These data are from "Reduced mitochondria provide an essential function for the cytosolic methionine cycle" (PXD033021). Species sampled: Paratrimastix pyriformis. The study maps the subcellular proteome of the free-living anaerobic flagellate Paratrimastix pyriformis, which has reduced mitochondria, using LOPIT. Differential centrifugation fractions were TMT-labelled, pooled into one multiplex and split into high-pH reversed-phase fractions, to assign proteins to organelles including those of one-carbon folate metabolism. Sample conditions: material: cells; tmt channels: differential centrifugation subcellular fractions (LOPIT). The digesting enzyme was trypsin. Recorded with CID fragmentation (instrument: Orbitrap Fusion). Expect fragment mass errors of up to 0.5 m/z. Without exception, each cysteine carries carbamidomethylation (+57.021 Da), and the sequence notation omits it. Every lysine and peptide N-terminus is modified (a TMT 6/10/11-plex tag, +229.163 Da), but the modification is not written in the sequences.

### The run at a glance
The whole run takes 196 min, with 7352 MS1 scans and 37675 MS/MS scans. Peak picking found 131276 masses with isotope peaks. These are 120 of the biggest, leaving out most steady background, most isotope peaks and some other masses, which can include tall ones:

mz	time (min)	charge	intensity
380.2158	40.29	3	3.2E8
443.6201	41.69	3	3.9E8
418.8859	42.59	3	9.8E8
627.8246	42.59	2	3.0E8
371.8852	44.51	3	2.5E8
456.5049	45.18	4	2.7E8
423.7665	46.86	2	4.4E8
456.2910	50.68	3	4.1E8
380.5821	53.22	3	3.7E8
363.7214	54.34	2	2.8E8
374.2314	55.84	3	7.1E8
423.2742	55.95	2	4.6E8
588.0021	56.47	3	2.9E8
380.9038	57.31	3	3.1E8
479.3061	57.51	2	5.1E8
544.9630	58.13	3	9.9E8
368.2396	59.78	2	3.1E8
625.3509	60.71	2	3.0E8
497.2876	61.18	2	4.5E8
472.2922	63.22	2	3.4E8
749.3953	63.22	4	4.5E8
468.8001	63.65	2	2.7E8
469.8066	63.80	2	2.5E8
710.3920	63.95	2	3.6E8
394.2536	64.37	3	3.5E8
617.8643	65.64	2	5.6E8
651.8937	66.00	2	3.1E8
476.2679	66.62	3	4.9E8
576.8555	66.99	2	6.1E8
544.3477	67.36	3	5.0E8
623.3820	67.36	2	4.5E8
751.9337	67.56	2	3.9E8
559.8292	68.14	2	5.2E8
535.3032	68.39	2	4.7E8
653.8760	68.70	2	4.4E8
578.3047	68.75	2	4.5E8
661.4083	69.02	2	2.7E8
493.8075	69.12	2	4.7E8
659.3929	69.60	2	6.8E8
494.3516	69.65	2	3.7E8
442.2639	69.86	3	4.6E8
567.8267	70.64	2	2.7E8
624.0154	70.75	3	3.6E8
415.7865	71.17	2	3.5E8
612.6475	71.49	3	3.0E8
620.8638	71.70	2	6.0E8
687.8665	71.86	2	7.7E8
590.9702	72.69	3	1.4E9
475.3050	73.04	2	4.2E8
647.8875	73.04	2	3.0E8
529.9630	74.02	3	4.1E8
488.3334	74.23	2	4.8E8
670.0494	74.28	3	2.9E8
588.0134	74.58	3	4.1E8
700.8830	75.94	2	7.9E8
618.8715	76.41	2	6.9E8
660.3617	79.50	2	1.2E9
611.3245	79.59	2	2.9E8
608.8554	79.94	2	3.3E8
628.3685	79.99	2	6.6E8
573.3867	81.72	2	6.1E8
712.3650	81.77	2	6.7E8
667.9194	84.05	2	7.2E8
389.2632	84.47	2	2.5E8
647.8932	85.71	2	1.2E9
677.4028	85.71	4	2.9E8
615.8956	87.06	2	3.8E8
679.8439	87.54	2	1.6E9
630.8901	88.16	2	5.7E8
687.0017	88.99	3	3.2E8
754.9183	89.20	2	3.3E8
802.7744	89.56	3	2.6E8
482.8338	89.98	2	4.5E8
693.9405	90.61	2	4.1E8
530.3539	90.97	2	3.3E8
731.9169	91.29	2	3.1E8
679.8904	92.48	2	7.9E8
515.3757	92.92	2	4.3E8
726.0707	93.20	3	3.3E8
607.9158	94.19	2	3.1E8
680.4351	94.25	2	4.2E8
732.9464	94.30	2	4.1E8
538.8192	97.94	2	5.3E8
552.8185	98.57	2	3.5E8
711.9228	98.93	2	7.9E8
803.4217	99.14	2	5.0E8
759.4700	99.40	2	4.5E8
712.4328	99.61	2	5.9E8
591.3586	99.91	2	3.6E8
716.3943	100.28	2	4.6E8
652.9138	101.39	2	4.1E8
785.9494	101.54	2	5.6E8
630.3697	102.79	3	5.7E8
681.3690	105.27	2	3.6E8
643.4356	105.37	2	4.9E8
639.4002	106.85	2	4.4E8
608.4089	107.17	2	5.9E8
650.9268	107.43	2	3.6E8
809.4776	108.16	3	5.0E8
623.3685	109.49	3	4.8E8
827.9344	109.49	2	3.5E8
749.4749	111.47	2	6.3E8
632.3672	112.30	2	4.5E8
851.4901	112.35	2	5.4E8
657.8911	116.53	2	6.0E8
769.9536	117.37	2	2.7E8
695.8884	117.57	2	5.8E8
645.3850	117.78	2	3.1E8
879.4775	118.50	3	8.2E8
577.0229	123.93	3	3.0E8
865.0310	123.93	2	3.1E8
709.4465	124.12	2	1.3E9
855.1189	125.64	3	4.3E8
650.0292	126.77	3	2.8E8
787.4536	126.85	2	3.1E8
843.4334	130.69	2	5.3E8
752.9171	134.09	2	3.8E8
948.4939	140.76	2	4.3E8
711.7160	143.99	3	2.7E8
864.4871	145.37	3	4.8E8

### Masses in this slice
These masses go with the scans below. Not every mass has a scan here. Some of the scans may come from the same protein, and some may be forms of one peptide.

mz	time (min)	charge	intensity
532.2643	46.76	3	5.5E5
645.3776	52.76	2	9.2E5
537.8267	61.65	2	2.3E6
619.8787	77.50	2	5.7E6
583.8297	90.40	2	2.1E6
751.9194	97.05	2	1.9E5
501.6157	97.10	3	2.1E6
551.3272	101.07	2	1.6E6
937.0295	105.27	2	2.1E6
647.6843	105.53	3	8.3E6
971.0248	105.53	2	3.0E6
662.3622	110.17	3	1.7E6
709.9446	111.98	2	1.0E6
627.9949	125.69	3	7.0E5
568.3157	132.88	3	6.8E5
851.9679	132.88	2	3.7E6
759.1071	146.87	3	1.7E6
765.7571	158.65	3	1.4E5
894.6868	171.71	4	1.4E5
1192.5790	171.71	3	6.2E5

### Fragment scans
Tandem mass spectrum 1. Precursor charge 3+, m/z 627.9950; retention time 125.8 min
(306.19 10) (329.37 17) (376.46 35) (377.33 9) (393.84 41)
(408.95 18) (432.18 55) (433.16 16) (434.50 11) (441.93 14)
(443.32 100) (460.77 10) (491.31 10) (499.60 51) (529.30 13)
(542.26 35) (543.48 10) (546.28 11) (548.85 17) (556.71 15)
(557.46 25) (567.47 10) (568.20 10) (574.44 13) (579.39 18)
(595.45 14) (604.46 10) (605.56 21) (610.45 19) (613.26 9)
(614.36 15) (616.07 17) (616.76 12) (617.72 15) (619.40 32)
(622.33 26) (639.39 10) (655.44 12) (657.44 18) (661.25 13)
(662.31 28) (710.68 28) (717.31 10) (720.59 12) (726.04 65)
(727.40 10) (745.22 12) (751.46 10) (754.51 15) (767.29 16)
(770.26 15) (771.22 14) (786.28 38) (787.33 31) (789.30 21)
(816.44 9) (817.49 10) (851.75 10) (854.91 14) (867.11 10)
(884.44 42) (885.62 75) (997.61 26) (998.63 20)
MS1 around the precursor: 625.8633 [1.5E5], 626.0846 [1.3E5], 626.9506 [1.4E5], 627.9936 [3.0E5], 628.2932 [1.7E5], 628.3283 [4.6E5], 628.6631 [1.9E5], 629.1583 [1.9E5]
Best match: SDPQEVLNDLVHMR
Match probability: 0.99
Lower-ranked matches: -
What each peak is: 306.19 (y2 +MR), 443.32 (y3 +H), 542.26 (y4 +V), 655.44 (y5 +L), 884.44 (y7 +ND), 997.61 (y8 +L), 499.60 (y8^2+), 548.85 (y9^2+ +V), 726.04 (y12^2+ +PQE), 432.18 (b2 +SD), 529.30 (b3 +P), 657.44 (b4 +Q), 786.28 (b5 +E), 885.62 (b6 +V), 614.36 (b9^2+ +LND), 720.59 (b11^2+ +LV), 789.30 (b12^2+ +H), 639.39 (b4-18), 622.33 (prec-18^3+), 433.16 (b2 isotope)

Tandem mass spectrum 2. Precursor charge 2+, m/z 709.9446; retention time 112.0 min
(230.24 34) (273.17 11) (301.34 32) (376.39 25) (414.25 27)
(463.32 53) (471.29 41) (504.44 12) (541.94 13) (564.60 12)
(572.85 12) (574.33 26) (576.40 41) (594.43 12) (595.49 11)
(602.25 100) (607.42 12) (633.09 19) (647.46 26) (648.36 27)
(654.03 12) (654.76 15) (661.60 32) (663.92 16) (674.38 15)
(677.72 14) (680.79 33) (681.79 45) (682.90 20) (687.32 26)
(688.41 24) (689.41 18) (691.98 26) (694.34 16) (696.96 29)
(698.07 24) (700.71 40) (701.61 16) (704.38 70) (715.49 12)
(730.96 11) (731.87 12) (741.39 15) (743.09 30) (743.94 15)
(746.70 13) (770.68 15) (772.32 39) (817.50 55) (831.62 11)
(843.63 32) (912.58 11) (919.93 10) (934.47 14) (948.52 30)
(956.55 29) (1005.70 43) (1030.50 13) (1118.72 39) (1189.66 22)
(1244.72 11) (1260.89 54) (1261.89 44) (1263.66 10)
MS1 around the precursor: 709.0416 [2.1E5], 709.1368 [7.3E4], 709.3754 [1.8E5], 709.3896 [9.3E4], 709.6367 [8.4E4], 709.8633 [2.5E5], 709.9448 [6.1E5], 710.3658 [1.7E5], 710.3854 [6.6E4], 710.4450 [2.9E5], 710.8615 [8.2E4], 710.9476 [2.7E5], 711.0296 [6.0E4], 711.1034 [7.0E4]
Best match: ALGMIGAISK
Match probability: 0.99
Lower-ranked matches: -
What each peak is: 376.39 (y1 +K), 463.32 (y2 +S), 576.40 (y3 +I), 647.46 (y4 +A), 704.38 (y5 +G), 817.50 (y6 +I), 948.52 (y7 +M), 1005.70 (y8 +G), 1118.72 (y9 +L), 301.34 (b1 +A), 414.25 (b2 +L), 471.29 (b3 +G), 602.25 (b4 +M), 715.49 (b5 +I), 772.32 (b6 +G), 956.55 (b8 +AI), 273.17 (a1), 574.33 (a4), 700.71 (prec-18^2+)

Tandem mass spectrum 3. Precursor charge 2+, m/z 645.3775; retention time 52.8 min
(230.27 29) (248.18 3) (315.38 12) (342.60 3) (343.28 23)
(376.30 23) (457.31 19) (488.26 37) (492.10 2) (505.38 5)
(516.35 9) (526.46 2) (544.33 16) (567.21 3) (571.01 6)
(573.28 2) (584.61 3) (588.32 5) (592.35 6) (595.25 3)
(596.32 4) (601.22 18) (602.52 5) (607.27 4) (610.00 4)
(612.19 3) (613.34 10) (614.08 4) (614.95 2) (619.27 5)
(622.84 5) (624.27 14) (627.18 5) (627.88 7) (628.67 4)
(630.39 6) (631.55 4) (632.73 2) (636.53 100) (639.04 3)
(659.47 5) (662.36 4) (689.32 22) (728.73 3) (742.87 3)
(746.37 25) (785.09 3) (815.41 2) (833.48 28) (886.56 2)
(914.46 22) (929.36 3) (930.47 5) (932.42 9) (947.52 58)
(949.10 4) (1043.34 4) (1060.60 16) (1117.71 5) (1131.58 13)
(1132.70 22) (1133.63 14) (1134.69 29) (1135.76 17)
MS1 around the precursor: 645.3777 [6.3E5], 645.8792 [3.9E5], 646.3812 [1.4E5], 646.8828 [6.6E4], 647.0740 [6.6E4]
Best match: INSGPSEK
Match probability: 0.99
Lower-ranked matches: -
What each peak is: 376.30 (y1 +K), 505.38 (y2 +E), 592.35 (y3 +S), 689.32 (y4 +P), 746.37 (y5 +G), 833.48 (y6 +S), 947.52 (y7 +N), 343.28 (b1 +I), 457.31 (b2 +N), 544.33 (b3 +S), 601.22 (b4 +G), 914.46 (b7 +PSE), 488.26 (y2-17), 815.41 (y6-18), 930.47 (y7-17), 526.46 (b3-18), 315.38 (a1), 516.35 (a3), 636.53 (prec-18^2+)

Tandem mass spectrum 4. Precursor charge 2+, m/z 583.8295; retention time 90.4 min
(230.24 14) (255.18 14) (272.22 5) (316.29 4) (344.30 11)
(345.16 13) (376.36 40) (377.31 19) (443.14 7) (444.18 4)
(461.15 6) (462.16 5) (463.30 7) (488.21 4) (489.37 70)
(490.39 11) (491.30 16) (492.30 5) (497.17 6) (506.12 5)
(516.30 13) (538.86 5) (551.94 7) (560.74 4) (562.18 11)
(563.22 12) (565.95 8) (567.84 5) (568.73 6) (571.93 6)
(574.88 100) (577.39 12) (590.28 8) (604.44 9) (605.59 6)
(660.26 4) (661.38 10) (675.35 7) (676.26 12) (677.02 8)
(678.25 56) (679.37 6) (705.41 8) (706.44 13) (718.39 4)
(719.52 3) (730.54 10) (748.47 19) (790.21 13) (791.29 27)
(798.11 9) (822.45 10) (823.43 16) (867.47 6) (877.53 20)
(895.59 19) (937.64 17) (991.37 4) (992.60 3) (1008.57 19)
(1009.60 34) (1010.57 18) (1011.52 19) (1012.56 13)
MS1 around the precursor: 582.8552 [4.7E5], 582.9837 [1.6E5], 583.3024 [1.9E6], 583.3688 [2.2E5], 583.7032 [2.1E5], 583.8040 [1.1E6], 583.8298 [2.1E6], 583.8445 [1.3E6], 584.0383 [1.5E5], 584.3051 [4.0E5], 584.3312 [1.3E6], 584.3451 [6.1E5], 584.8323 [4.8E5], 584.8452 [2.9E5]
Best match: NFVASFPR
Match probability: 0.99
Lower-ranked matches: -
What each peak is: 272.22 (y2 +PR), 577.39 (y5 +ASF), 823.43 (y7 +FV), 344.30 (b1 +N), 491.30 (b2 +F), 590.28 (b3 +V), 661.38 (b4 +A), 748.47 (b5 +S), 895.59 (b6 +F), 992.60 (b7 +P), 255.18 (y2-17), 730.54 (b5-18), 877.53 (b6-18), 316.29 (a1), 463.30 (a2), 574.88 (prec-18^2+), 492.30 (b2 isotope)

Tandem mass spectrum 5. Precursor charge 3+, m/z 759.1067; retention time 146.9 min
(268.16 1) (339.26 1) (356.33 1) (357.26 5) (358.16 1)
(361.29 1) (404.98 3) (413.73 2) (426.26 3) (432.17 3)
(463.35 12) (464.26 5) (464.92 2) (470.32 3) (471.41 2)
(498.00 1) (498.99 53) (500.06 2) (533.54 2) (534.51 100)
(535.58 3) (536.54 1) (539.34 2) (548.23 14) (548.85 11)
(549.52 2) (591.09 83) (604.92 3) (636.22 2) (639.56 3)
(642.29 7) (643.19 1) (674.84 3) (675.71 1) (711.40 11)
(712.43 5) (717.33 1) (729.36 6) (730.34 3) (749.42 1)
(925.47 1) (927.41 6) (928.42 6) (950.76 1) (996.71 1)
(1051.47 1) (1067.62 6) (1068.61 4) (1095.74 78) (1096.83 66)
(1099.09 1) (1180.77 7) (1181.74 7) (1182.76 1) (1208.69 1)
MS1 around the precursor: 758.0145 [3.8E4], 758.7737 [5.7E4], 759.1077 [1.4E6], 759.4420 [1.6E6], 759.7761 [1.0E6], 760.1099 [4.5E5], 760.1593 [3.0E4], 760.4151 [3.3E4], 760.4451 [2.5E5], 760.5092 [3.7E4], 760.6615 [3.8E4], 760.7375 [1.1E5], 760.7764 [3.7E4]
Best match: MAPISPVAALPAPLSAEAALR
Match probability: 0.99
Lower-ranked matches: -
What each peak is: 927.41 (y9), 1095.74 (y11 +PA), 548.23 (y11^2+), 1208.69 (y12 +L), 604.92 (y12^2+), 432.17 (b2 +MA), 642.29 (b4 +PI), 729.36 (b5 +S), 463.35 (b7^2+ +PV), 1067.62 (b9 +AA), 534.51 (b9^2+), 1180.77 (b10 +L), 591.09 (b10^2+), 639.56 (b11^2+ +P), 674.84 (b12^2+ +A), 539.34 (y11-18^2+), 711.40 (b5-18), 643.19 (b4 isotope), 712.43 (b5-18 isotope), 730.34 (b5 isotope), 1068.61 (b9 isotope), 1096.83 (y11 isotope)

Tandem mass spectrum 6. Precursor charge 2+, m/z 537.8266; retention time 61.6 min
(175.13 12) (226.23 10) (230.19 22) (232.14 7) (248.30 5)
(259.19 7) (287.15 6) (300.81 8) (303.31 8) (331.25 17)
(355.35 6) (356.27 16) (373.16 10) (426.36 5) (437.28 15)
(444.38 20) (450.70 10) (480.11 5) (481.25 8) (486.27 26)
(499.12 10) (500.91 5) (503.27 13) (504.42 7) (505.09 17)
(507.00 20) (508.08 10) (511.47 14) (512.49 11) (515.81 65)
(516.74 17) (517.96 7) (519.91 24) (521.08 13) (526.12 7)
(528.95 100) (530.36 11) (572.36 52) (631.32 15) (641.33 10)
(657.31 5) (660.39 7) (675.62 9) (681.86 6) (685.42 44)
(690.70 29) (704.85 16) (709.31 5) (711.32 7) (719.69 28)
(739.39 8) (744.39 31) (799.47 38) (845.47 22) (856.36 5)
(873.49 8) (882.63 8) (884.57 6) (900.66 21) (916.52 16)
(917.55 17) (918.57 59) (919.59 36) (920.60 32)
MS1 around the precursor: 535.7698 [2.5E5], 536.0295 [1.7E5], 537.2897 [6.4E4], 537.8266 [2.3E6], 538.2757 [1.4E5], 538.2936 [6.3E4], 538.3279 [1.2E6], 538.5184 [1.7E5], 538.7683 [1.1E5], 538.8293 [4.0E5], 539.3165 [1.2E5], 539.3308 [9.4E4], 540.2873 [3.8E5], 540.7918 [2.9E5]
Best match: TLQLNTR
Match probability: 0.99
Lower-ranked matches: -
What each peak is: 175.13 (y1 +R), 503.27 (y4 +LNT), 631.32 (y5 +Q), 744.39 (y6 +L), 331.25 (b1 +T), 444.38 (b2 +L), 572.36 (b3 +Q), 685.42 (b4 +L), 799.47 (b5 +N), 900.66 (b6 +T), 259.19 (y2-17), 373.16 (y3-17), 486.27 (y4-17), 426.36 (b2-18), 882.63 (b6-18), 303.31 (a1), 528.95 (prec-18^2+)

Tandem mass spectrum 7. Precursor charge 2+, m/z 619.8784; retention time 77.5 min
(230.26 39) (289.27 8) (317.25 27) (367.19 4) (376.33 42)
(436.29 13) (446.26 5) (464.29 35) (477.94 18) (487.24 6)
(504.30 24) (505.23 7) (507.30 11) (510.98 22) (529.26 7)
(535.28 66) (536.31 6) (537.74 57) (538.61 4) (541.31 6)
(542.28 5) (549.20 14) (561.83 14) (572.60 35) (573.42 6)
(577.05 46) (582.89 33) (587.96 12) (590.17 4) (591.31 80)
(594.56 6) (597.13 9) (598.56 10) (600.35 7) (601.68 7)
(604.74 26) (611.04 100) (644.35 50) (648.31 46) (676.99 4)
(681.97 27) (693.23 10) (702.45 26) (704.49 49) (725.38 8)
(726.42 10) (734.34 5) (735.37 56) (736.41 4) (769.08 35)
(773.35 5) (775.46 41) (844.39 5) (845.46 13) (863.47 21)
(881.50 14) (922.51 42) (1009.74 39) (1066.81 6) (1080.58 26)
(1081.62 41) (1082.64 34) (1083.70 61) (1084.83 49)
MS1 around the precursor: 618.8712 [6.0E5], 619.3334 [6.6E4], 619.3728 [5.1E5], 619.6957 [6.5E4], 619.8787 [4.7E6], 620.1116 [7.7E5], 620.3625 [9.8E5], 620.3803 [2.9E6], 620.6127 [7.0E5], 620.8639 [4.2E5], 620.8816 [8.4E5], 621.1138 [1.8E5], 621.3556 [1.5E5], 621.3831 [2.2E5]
Best match: SFALSQK
Match probability: 0.99
Lower-ranked matches: -
What each peak is: 376.33 (y1 +K), 504.30 (y2 +Q), 591.31 (y3 +S), 704.49 (y4 +L), 775.46 (y5 +A), 922.51 (y6 +F), 317.25 (b1 +S), 464.29 (b2 +F), 535.28 (b3 +A), 648.31 (b4 +L), 735.37 (b5 +S), 863.47 (b6 +Q), 487.24 (y2-17), 446.26 (b2-18), 845.46 (b6-18), 289.27 (a1), 436.29 (a2), 507.30 (a3), 611.04 (prec-18^2+), 505.23 (y2 isotope), 536.31 (b3 isotope), 736.41 (b5 isotope)

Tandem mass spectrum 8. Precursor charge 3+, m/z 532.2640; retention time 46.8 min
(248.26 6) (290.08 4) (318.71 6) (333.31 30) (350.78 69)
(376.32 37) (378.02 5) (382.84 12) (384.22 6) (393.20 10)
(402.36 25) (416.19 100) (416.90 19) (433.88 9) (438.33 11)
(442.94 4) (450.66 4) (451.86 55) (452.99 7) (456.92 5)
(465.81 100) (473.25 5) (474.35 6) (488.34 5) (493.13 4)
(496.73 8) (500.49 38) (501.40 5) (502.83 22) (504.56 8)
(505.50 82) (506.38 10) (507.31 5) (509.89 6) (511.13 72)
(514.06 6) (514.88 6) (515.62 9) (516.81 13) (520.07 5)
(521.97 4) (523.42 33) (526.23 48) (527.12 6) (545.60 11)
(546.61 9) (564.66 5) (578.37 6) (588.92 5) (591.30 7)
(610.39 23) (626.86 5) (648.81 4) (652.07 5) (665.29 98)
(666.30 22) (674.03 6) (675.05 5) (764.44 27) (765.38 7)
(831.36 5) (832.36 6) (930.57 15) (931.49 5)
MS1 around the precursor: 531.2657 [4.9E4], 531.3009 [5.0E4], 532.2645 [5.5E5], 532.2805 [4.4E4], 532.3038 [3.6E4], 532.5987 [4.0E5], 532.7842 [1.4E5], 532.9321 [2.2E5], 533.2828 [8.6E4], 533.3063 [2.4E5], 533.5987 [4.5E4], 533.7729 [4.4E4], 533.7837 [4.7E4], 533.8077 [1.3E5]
Best match: SHMDMVCEK
Match probability: 0.98
Lower-ranked matches: -
What each peak is: 376.32 (y1 +K), 505.50 (y2 +E), 665.29 (y3 +C), 333.31 (y3^2+), 764.44 (y4 +V), 382.84 (y4^2+), 350.78 (b4^2+), 831.36 (b5 +M), 416.19 (b5^2+), 930.57 (b6 +V), 465.81 (b6^2+), 545.60 (b7^2+ +C), 610.39 (b8^2+ +E), 488.34 (y2-17), 496.73 (y6-18^2+), 526.23 (prec-18^3+), 506.38 (y2 isotope), 666.30 (y3 isotope), 765.38 (y4 isotope), 931.49 (b6 isotope)

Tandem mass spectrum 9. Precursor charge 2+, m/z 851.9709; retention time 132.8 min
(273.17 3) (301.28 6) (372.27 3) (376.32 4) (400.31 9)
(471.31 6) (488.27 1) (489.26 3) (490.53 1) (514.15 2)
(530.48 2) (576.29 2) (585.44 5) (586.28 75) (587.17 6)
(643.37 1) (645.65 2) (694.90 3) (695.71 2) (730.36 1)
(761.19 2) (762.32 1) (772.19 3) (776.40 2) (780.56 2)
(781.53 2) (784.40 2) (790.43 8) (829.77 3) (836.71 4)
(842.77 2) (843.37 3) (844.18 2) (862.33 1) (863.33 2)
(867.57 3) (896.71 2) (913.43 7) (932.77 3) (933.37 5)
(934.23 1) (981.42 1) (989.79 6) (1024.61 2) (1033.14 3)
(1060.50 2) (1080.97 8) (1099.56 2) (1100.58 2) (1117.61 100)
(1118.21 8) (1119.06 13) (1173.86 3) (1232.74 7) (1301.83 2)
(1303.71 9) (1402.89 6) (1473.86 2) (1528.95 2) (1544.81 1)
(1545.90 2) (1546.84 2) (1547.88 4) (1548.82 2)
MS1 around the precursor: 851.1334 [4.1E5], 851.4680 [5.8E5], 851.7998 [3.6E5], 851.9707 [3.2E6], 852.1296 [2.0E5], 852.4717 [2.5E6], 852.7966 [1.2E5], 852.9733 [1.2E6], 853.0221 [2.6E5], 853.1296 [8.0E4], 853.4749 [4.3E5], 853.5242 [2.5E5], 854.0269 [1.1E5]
Best match: AVADPTEFLQNLR
Match probability: 0.99
Lower-ranked matches: -
What each peak is: 643.37 (y5), 790.43 (y6 +F), 1117.61 (y9 +PTE), 1232.74 (y10 +D), 1303.71 (y11 +A), 1402.89 (y12 +V), 301.28 (b1 +A), 400.31 (b2 +V), 471.31 (b3 +A), 586.28 (b4 +D), 784.40 (b6 +PT), 913.43 (b7 +E), 1060.50 (b8 +F), 1173.86 (b9 +L), 1528.95 (b12 +QNL), 1100.58 (y9-17), 273.17 (a1), 372.27 (a2), 587.17 (b4 isotope)

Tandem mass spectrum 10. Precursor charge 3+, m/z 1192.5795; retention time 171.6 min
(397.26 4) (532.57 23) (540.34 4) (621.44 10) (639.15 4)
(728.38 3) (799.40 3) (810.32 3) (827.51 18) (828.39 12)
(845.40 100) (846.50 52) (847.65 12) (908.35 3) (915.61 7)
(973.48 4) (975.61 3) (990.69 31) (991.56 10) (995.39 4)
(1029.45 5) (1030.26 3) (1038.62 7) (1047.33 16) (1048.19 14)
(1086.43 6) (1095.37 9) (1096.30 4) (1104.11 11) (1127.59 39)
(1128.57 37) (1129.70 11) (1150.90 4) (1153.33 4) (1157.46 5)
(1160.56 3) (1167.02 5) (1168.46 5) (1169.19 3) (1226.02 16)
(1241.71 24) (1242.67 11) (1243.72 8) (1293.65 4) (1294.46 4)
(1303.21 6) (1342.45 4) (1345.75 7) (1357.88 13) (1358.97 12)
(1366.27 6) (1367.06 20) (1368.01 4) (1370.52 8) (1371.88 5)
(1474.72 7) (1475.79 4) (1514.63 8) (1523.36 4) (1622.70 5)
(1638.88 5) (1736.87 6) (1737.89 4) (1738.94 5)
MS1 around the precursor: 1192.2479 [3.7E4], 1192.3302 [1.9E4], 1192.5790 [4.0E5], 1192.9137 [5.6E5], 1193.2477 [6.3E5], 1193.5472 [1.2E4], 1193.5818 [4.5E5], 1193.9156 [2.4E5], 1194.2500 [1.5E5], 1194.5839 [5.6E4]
Best match: FYSTVSN[+0.9840]GVCEYVNEILENPGQPSEPLFR
Match probability: 0.85
Lower-ranked matches: -
What each peak is: 532.57 (y4), 845.40 (y7 +PSE), 973.48 (y8 +Q), 1127.59 (y10 +PG), 1241.71 (y11 +N), 621.44 (y11^2+), 1370.52 (y12 +E), 540.34 (b2 +FY), 728.38 (b4 +ST), 827.51 (b5 +V), 1029.45 (b7 +SN[+0.9840]), 1086.43 (b8 +G), 1345.75 (b10 +VC), 1474.72 (b11 +E), 1736.87 (b13 +YV), 990.69 (b15^2+ +NE), 1047.33 (b16^2+ +I), 828.39 (b5 isotope), 846.50 (y7 isotope), 1030.26 (b7 isotope), 1242.67 (y11 isotope), 1475.79 (b11 isotope), 1737.89 (b13 isotope)

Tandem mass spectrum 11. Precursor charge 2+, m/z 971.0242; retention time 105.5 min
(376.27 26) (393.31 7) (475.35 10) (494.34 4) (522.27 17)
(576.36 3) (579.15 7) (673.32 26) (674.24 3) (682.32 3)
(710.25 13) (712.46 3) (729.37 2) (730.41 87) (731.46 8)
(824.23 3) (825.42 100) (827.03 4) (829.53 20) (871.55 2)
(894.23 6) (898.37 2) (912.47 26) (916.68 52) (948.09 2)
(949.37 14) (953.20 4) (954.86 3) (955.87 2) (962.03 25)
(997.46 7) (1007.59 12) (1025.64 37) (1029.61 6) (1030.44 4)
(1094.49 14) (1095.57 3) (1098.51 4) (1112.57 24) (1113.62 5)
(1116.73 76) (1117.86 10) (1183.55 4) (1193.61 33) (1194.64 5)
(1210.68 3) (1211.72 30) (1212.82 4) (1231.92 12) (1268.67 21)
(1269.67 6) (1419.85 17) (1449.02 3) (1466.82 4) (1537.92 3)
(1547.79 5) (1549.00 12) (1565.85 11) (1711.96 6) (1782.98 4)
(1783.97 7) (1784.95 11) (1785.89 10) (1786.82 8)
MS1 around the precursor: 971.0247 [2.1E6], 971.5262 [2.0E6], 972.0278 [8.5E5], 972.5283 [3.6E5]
Best match: YEGMDSISVGPTVK
Match probability: 0.99
Lower-ranked matches: -
What each peak is: 376.27 (y1 +K), 475.35 (y2 +V), 576.36 (y3 +T), 673.32 (y4 +P), 730.41 (y5 +G), 829.53 (y6 +V), 916.68 (y7 +S), 1029.61 (y8 +I), 1116.73 (y9 +S), 1231.92 (y10 +D), 1419.85 (y12 +GM), 1549.00 (y13 +E), 393.31 (b1 +Y), 522.27 (b2 +E), 710.25 (b4 +GM), 825.42 (b5 +D), 912.47 (b6 +S), 1025.64 (b7 +I), 1112.57 (b8 +S), 1211.72 (b9 +V), 1268.67 (b10 +G), 1466.82 (b12 +PT), 1565.85 (b13 +V), 712.46 (y5-18), 1007.59 (b7-18), 1094.49 (b8-18), 1193.61 (b9-18), 1547.79 (b13-18), 494.34 (a2), 997.46 (a7), 1183.55 (a9), 1537.92 (a13), 962.03 (prec-18^2+), 674.24 (y4 isotope), 731.46 (y5 isotope), 1030.44 (y8 isotope), 1095.57 (b8-18 isotope), 1113.62 (b8 isotope), 1117.86 (y9 isotope), 1194.64 (b9-18 isotope), 1212.82 (b9 isotope), 1269.67 (b10 isotope)

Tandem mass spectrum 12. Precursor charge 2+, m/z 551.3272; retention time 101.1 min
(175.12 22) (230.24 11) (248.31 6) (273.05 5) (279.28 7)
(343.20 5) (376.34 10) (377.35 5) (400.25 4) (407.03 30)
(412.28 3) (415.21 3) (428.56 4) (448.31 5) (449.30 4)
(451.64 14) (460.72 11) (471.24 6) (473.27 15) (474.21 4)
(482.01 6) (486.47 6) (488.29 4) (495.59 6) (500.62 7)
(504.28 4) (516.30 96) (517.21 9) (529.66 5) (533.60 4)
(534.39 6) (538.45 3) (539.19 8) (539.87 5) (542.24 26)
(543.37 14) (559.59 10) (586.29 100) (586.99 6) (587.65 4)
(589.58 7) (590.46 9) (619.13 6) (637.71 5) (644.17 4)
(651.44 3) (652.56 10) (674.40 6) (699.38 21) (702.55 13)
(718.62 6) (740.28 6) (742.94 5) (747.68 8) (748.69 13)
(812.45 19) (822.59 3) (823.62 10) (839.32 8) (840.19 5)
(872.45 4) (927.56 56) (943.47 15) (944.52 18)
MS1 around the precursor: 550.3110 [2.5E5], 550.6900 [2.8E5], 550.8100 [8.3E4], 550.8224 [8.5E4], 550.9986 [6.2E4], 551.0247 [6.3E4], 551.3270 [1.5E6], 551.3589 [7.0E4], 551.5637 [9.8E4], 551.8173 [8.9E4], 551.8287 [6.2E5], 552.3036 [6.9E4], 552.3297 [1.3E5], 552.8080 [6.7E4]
Best match: GLADLIDR
Match probability: 0.75
Lower-ranked matches: -
What each peak is: 175.12 (y1 +R), 516.30 (y4 +LID), 702.55 (y6 +AD), 400.25 (b2 +GL), 471.24 (b3 +A), 586.29 (b4 +D), 699.38 (b5 +L), 812.45 (b6 +I), 927.56 (b7 +D), 273.05 (y2-17), 542.24 (prec-18^2+), 517.21 (y4 isotope)

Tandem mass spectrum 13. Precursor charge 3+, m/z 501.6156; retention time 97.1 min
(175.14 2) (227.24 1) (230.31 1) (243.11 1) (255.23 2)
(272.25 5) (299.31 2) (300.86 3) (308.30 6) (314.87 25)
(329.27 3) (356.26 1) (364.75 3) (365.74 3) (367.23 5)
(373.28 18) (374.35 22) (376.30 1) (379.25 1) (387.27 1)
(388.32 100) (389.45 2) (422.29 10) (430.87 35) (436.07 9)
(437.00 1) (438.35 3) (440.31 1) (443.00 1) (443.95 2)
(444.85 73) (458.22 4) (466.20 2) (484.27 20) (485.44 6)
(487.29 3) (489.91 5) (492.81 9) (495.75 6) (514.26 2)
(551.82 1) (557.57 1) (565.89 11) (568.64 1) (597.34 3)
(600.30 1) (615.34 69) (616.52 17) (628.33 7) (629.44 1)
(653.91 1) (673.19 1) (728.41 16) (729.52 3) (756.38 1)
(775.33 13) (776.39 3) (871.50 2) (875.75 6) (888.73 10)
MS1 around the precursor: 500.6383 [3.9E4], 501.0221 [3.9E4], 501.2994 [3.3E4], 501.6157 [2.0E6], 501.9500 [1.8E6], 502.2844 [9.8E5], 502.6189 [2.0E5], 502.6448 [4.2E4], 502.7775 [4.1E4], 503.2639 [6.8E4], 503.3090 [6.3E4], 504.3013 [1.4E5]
Best match: HFNFLLETPR
Match probability: 0.99
Lower-ranked matches: -
What each peak is: 272.25 (y2 +PR), 373.28 (y3 +T), 615.34 (y5 +LE), 308.30 (y5^2+), 728.41 (y6 +L), 364.75 (y6^2+), 438.35 (y7^2+ +F), 367.23 (b1 +H), 514.26 (b2 +F), 628.33 (b3 +N), 314.87 (b3^2+), 775.33 (b4 +F), 388.32 (b4^2+), 888.73 (b5 +L), 444.85 (b5^2+), 565.89 (b7^2+ +LE), 255.23 (y2-17), 484.27 (y4-18), 597.34 (y5-18), 485.44 (y4-18 isotope), 629.44 (b3 isotope), 729.52 (y6 isotope), 776.39 (b4 isotope)

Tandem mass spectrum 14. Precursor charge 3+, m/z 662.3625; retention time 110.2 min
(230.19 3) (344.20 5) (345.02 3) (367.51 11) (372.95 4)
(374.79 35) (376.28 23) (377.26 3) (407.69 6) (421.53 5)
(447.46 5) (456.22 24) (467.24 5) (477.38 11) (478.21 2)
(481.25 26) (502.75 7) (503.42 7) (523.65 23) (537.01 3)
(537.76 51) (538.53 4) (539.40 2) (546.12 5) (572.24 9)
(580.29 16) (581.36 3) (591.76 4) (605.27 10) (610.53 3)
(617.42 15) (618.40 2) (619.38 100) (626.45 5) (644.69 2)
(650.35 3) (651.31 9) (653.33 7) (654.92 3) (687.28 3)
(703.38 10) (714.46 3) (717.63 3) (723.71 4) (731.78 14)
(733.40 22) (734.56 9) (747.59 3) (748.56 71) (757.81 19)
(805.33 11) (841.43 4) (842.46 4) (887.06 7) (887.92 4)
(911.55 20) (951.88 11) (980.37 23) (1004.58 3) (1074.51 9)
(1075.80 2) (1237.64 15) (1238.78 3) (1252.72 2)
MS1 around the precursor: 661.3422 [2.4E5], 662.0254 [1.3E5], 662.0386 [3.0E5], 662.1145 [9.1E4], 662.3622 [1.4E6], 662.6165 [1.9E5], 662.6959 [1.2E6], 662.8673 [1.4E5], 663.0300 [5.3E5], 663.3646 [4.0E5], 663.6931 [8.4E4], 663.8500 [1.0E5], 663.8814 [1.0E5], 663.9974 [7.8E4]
Best match: FHDANFIYPAGFK
Match probability: 0.99
Lower-ranked matches: -
What each peak is: 376.28 (y1 +K), 580.29 (y3 +GF), 651.31 (y4 +A), 748.56 (y5 +P), 374.79 (y5^2+), 911.55 (y6 +Y), 456.22 (y6^2+), 407.69 (b5^2+), 481.25 (b6^2+ +F), 1074.51 (b7 +I), 537.76 (b7^2+), 1237.64 (b8 +Y), 619.38 (b8^2+), 703.38 (b10^2+ +PA), 731.78 (b11^2+ +G), 805.33 (b12^2+ or y12^2+), 581.36 (y3 isotope), 1238.78 (b8 isotope)

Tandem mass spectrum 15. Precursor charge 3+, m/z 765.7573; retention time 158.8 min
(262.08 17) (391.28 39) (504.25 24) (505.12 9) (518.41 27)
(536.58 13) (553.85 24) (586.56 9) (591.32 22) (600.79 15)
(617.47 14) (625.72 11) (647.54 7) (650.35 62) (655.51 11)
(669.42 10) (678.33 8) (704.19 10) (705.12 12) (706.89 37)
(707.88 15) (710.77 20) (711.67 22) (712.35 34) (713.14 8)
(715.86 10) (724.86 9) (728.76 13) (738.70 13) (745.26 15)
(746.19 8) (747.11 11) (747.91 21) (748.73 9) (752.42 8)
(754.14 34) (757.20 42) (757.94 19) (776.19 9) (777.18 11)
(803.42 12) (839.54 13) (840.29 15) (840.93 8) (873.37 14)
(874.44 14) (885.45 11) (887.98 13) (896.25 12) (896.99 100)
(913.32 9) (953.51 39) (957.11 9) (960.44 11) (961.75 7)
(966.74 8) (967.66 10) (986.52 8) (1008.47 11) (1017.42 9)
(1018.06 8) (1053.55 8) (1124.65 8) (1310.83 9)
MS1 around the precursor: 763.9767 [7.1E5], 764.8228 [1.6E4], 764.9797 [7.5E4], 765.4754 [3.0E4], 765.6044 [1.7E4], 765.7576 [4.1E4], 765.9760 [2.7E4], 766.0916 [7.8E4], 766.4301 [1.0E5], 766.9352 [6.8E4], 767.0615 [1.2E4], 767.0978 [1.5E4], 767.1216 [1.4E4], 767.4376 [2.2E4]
Best match: LLFAEYSAGQLQQIIESR
Match probability: 0.99
Lower-ranked matches: -
What each peak is: 262.08 (y2 +SR), 391.28 (y3 +E), 504.25 (y4 +I), 617.47 (y5 +I), 745.26 (y6 +Q), 873.37 (y7 +Q), 986.52 (y8 +L), 586.56 (y10^2+ +GQ), 747.11 (y13^2+ +YSA), 803.42 (b5), 966.74 (b6 +Y), 1053.55 (b7 +S), 1124.65 (b8 +A), 591.32 (b9^2+ +G), 655.51 (b10^2+ +Q), 712.35 (b11^2+ +L), 776.19 (b12^2+ +Q), 840.29 (b13^2+ +Q), 896.99 (b14^2+ +I), 953.51 (b15^2+ +I), 1017.42 (b16^2+ +E), 1008.47 (b16-18^2+), 505.12 (y4 isotope), 746.19 (y6 isotope)

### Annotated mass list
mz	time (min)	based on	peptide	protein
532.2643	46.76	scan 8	SHMDMVCEK	Aminoacyl-histidine dipeptidase (A0ABQ8UM35)
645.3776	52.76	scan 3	INSGPSEK	F/Y-rich N-terminus family protein (A0ABQ8UIT3)
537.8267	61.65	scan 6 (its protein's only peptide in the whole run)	TLQLNTR	Importin beta-2 subunit family protein (A0ABQ8UVJ9) (rests on one peptide)
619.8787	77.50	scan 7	SFALSQK	F/Y-rich N-terminus family protein (A0ABQ8UIT3)
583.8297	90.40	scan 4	NFVASFPR	Dedicator of cytokinesis protein 7 (A0ABQ8UAH6)
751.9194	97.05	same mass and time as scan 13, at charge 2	HFNFLLETPR	Aminoacyl-histidine dipeptidase (A0ABQ8UM35)
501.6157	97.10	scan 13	HFNFLLETPR	Aminoacyl-histidine dipeptidase (A0ABQ8UM35)
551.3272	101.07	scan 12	GLADLIDR (uncertain)	Processing peptidase alpha subunit (A0ABQ8UBV4), if the peptide is right
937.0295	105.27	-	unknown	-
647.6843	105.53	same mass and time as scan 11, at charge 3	YEGMDSISVGPTVK	Aminoacyl-histidine dipeptidase (A0ABQ8UM35)
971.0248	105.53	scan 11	YEGMDSISVGPTVK	Aminoacyl-histidine dipeptidase (A0ABQ8UM35)
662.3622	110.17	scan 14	FHDANFIYPAGFK	F/Y-rich N-terminus family protein (A0ABQ8UIT3)
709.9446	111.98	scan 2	ALGMIGAISK	Processing peptidase alpha subunit (A0ABQ8UBV4)
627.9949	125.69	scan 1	SDPQEVLNDLVHMR	Processing peptidase alpha subunit (A0ABQ8UBV4)
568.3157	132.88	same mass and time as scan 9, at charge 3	AVADPTEFLQNLR	F/Y-rich N-terminus family protein (A0ABQ8UIT3)
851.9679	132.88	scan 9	AVADPTEFLQNLR	F/Y-rich N-terminus family protein (A0ABQ8UIT3)
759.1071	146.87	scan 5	MAPISPVAALPAPLSAEAALR	Aminoacyl-histidine dipeptidase (A0ABQ8UM35)
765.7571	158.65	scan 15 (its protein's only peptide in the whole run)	LLFAEYSAGQLQQIIESR	Origin recognition complex subunit 1 (A0ABQ8UZX2) (rests on one peptide)
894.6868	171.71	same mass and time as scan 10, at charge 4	FYSTVSN[+0.9840]GVCEYVNEILENPGQPSEPLFR	F/Y-rich N-terminus family protein (A0ABQ8UIT3)
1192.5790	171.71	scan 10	FYSTVSN[+0.9840]GVCEYVNEILENPGQPSEPLFR	F/Y-rich N-terminus family protein (A0ABQ8UIT3)

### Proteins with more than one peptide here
- Scans 1 and 2: 2 peptides of Processing peptidase alpha subunit (PAPYR_7885, A0ABQ8UBV4). These scans cover residues 126-139 and 500-509 of its 515 residues. Scan 12 may belong here too.
- Scans 3, 7, 9, 10 and 14: 5 peptides of F/Y-rich N-terminus family protein (PAPYR_6236, A0ABQ8UIT3). These scans cover residues 28-40, 154-166, 274-302, 329-336 and 433-439 of its 757 residues.
- Scans 5, 8, 11 and 13: 4 peptides of Aminoacyl-histidine dipeptidase (PAPYR_5756, A0ABQ8UM35). These scans cover residues 16-25, 102-110, 372-392 and 521-534 of its 563 residues.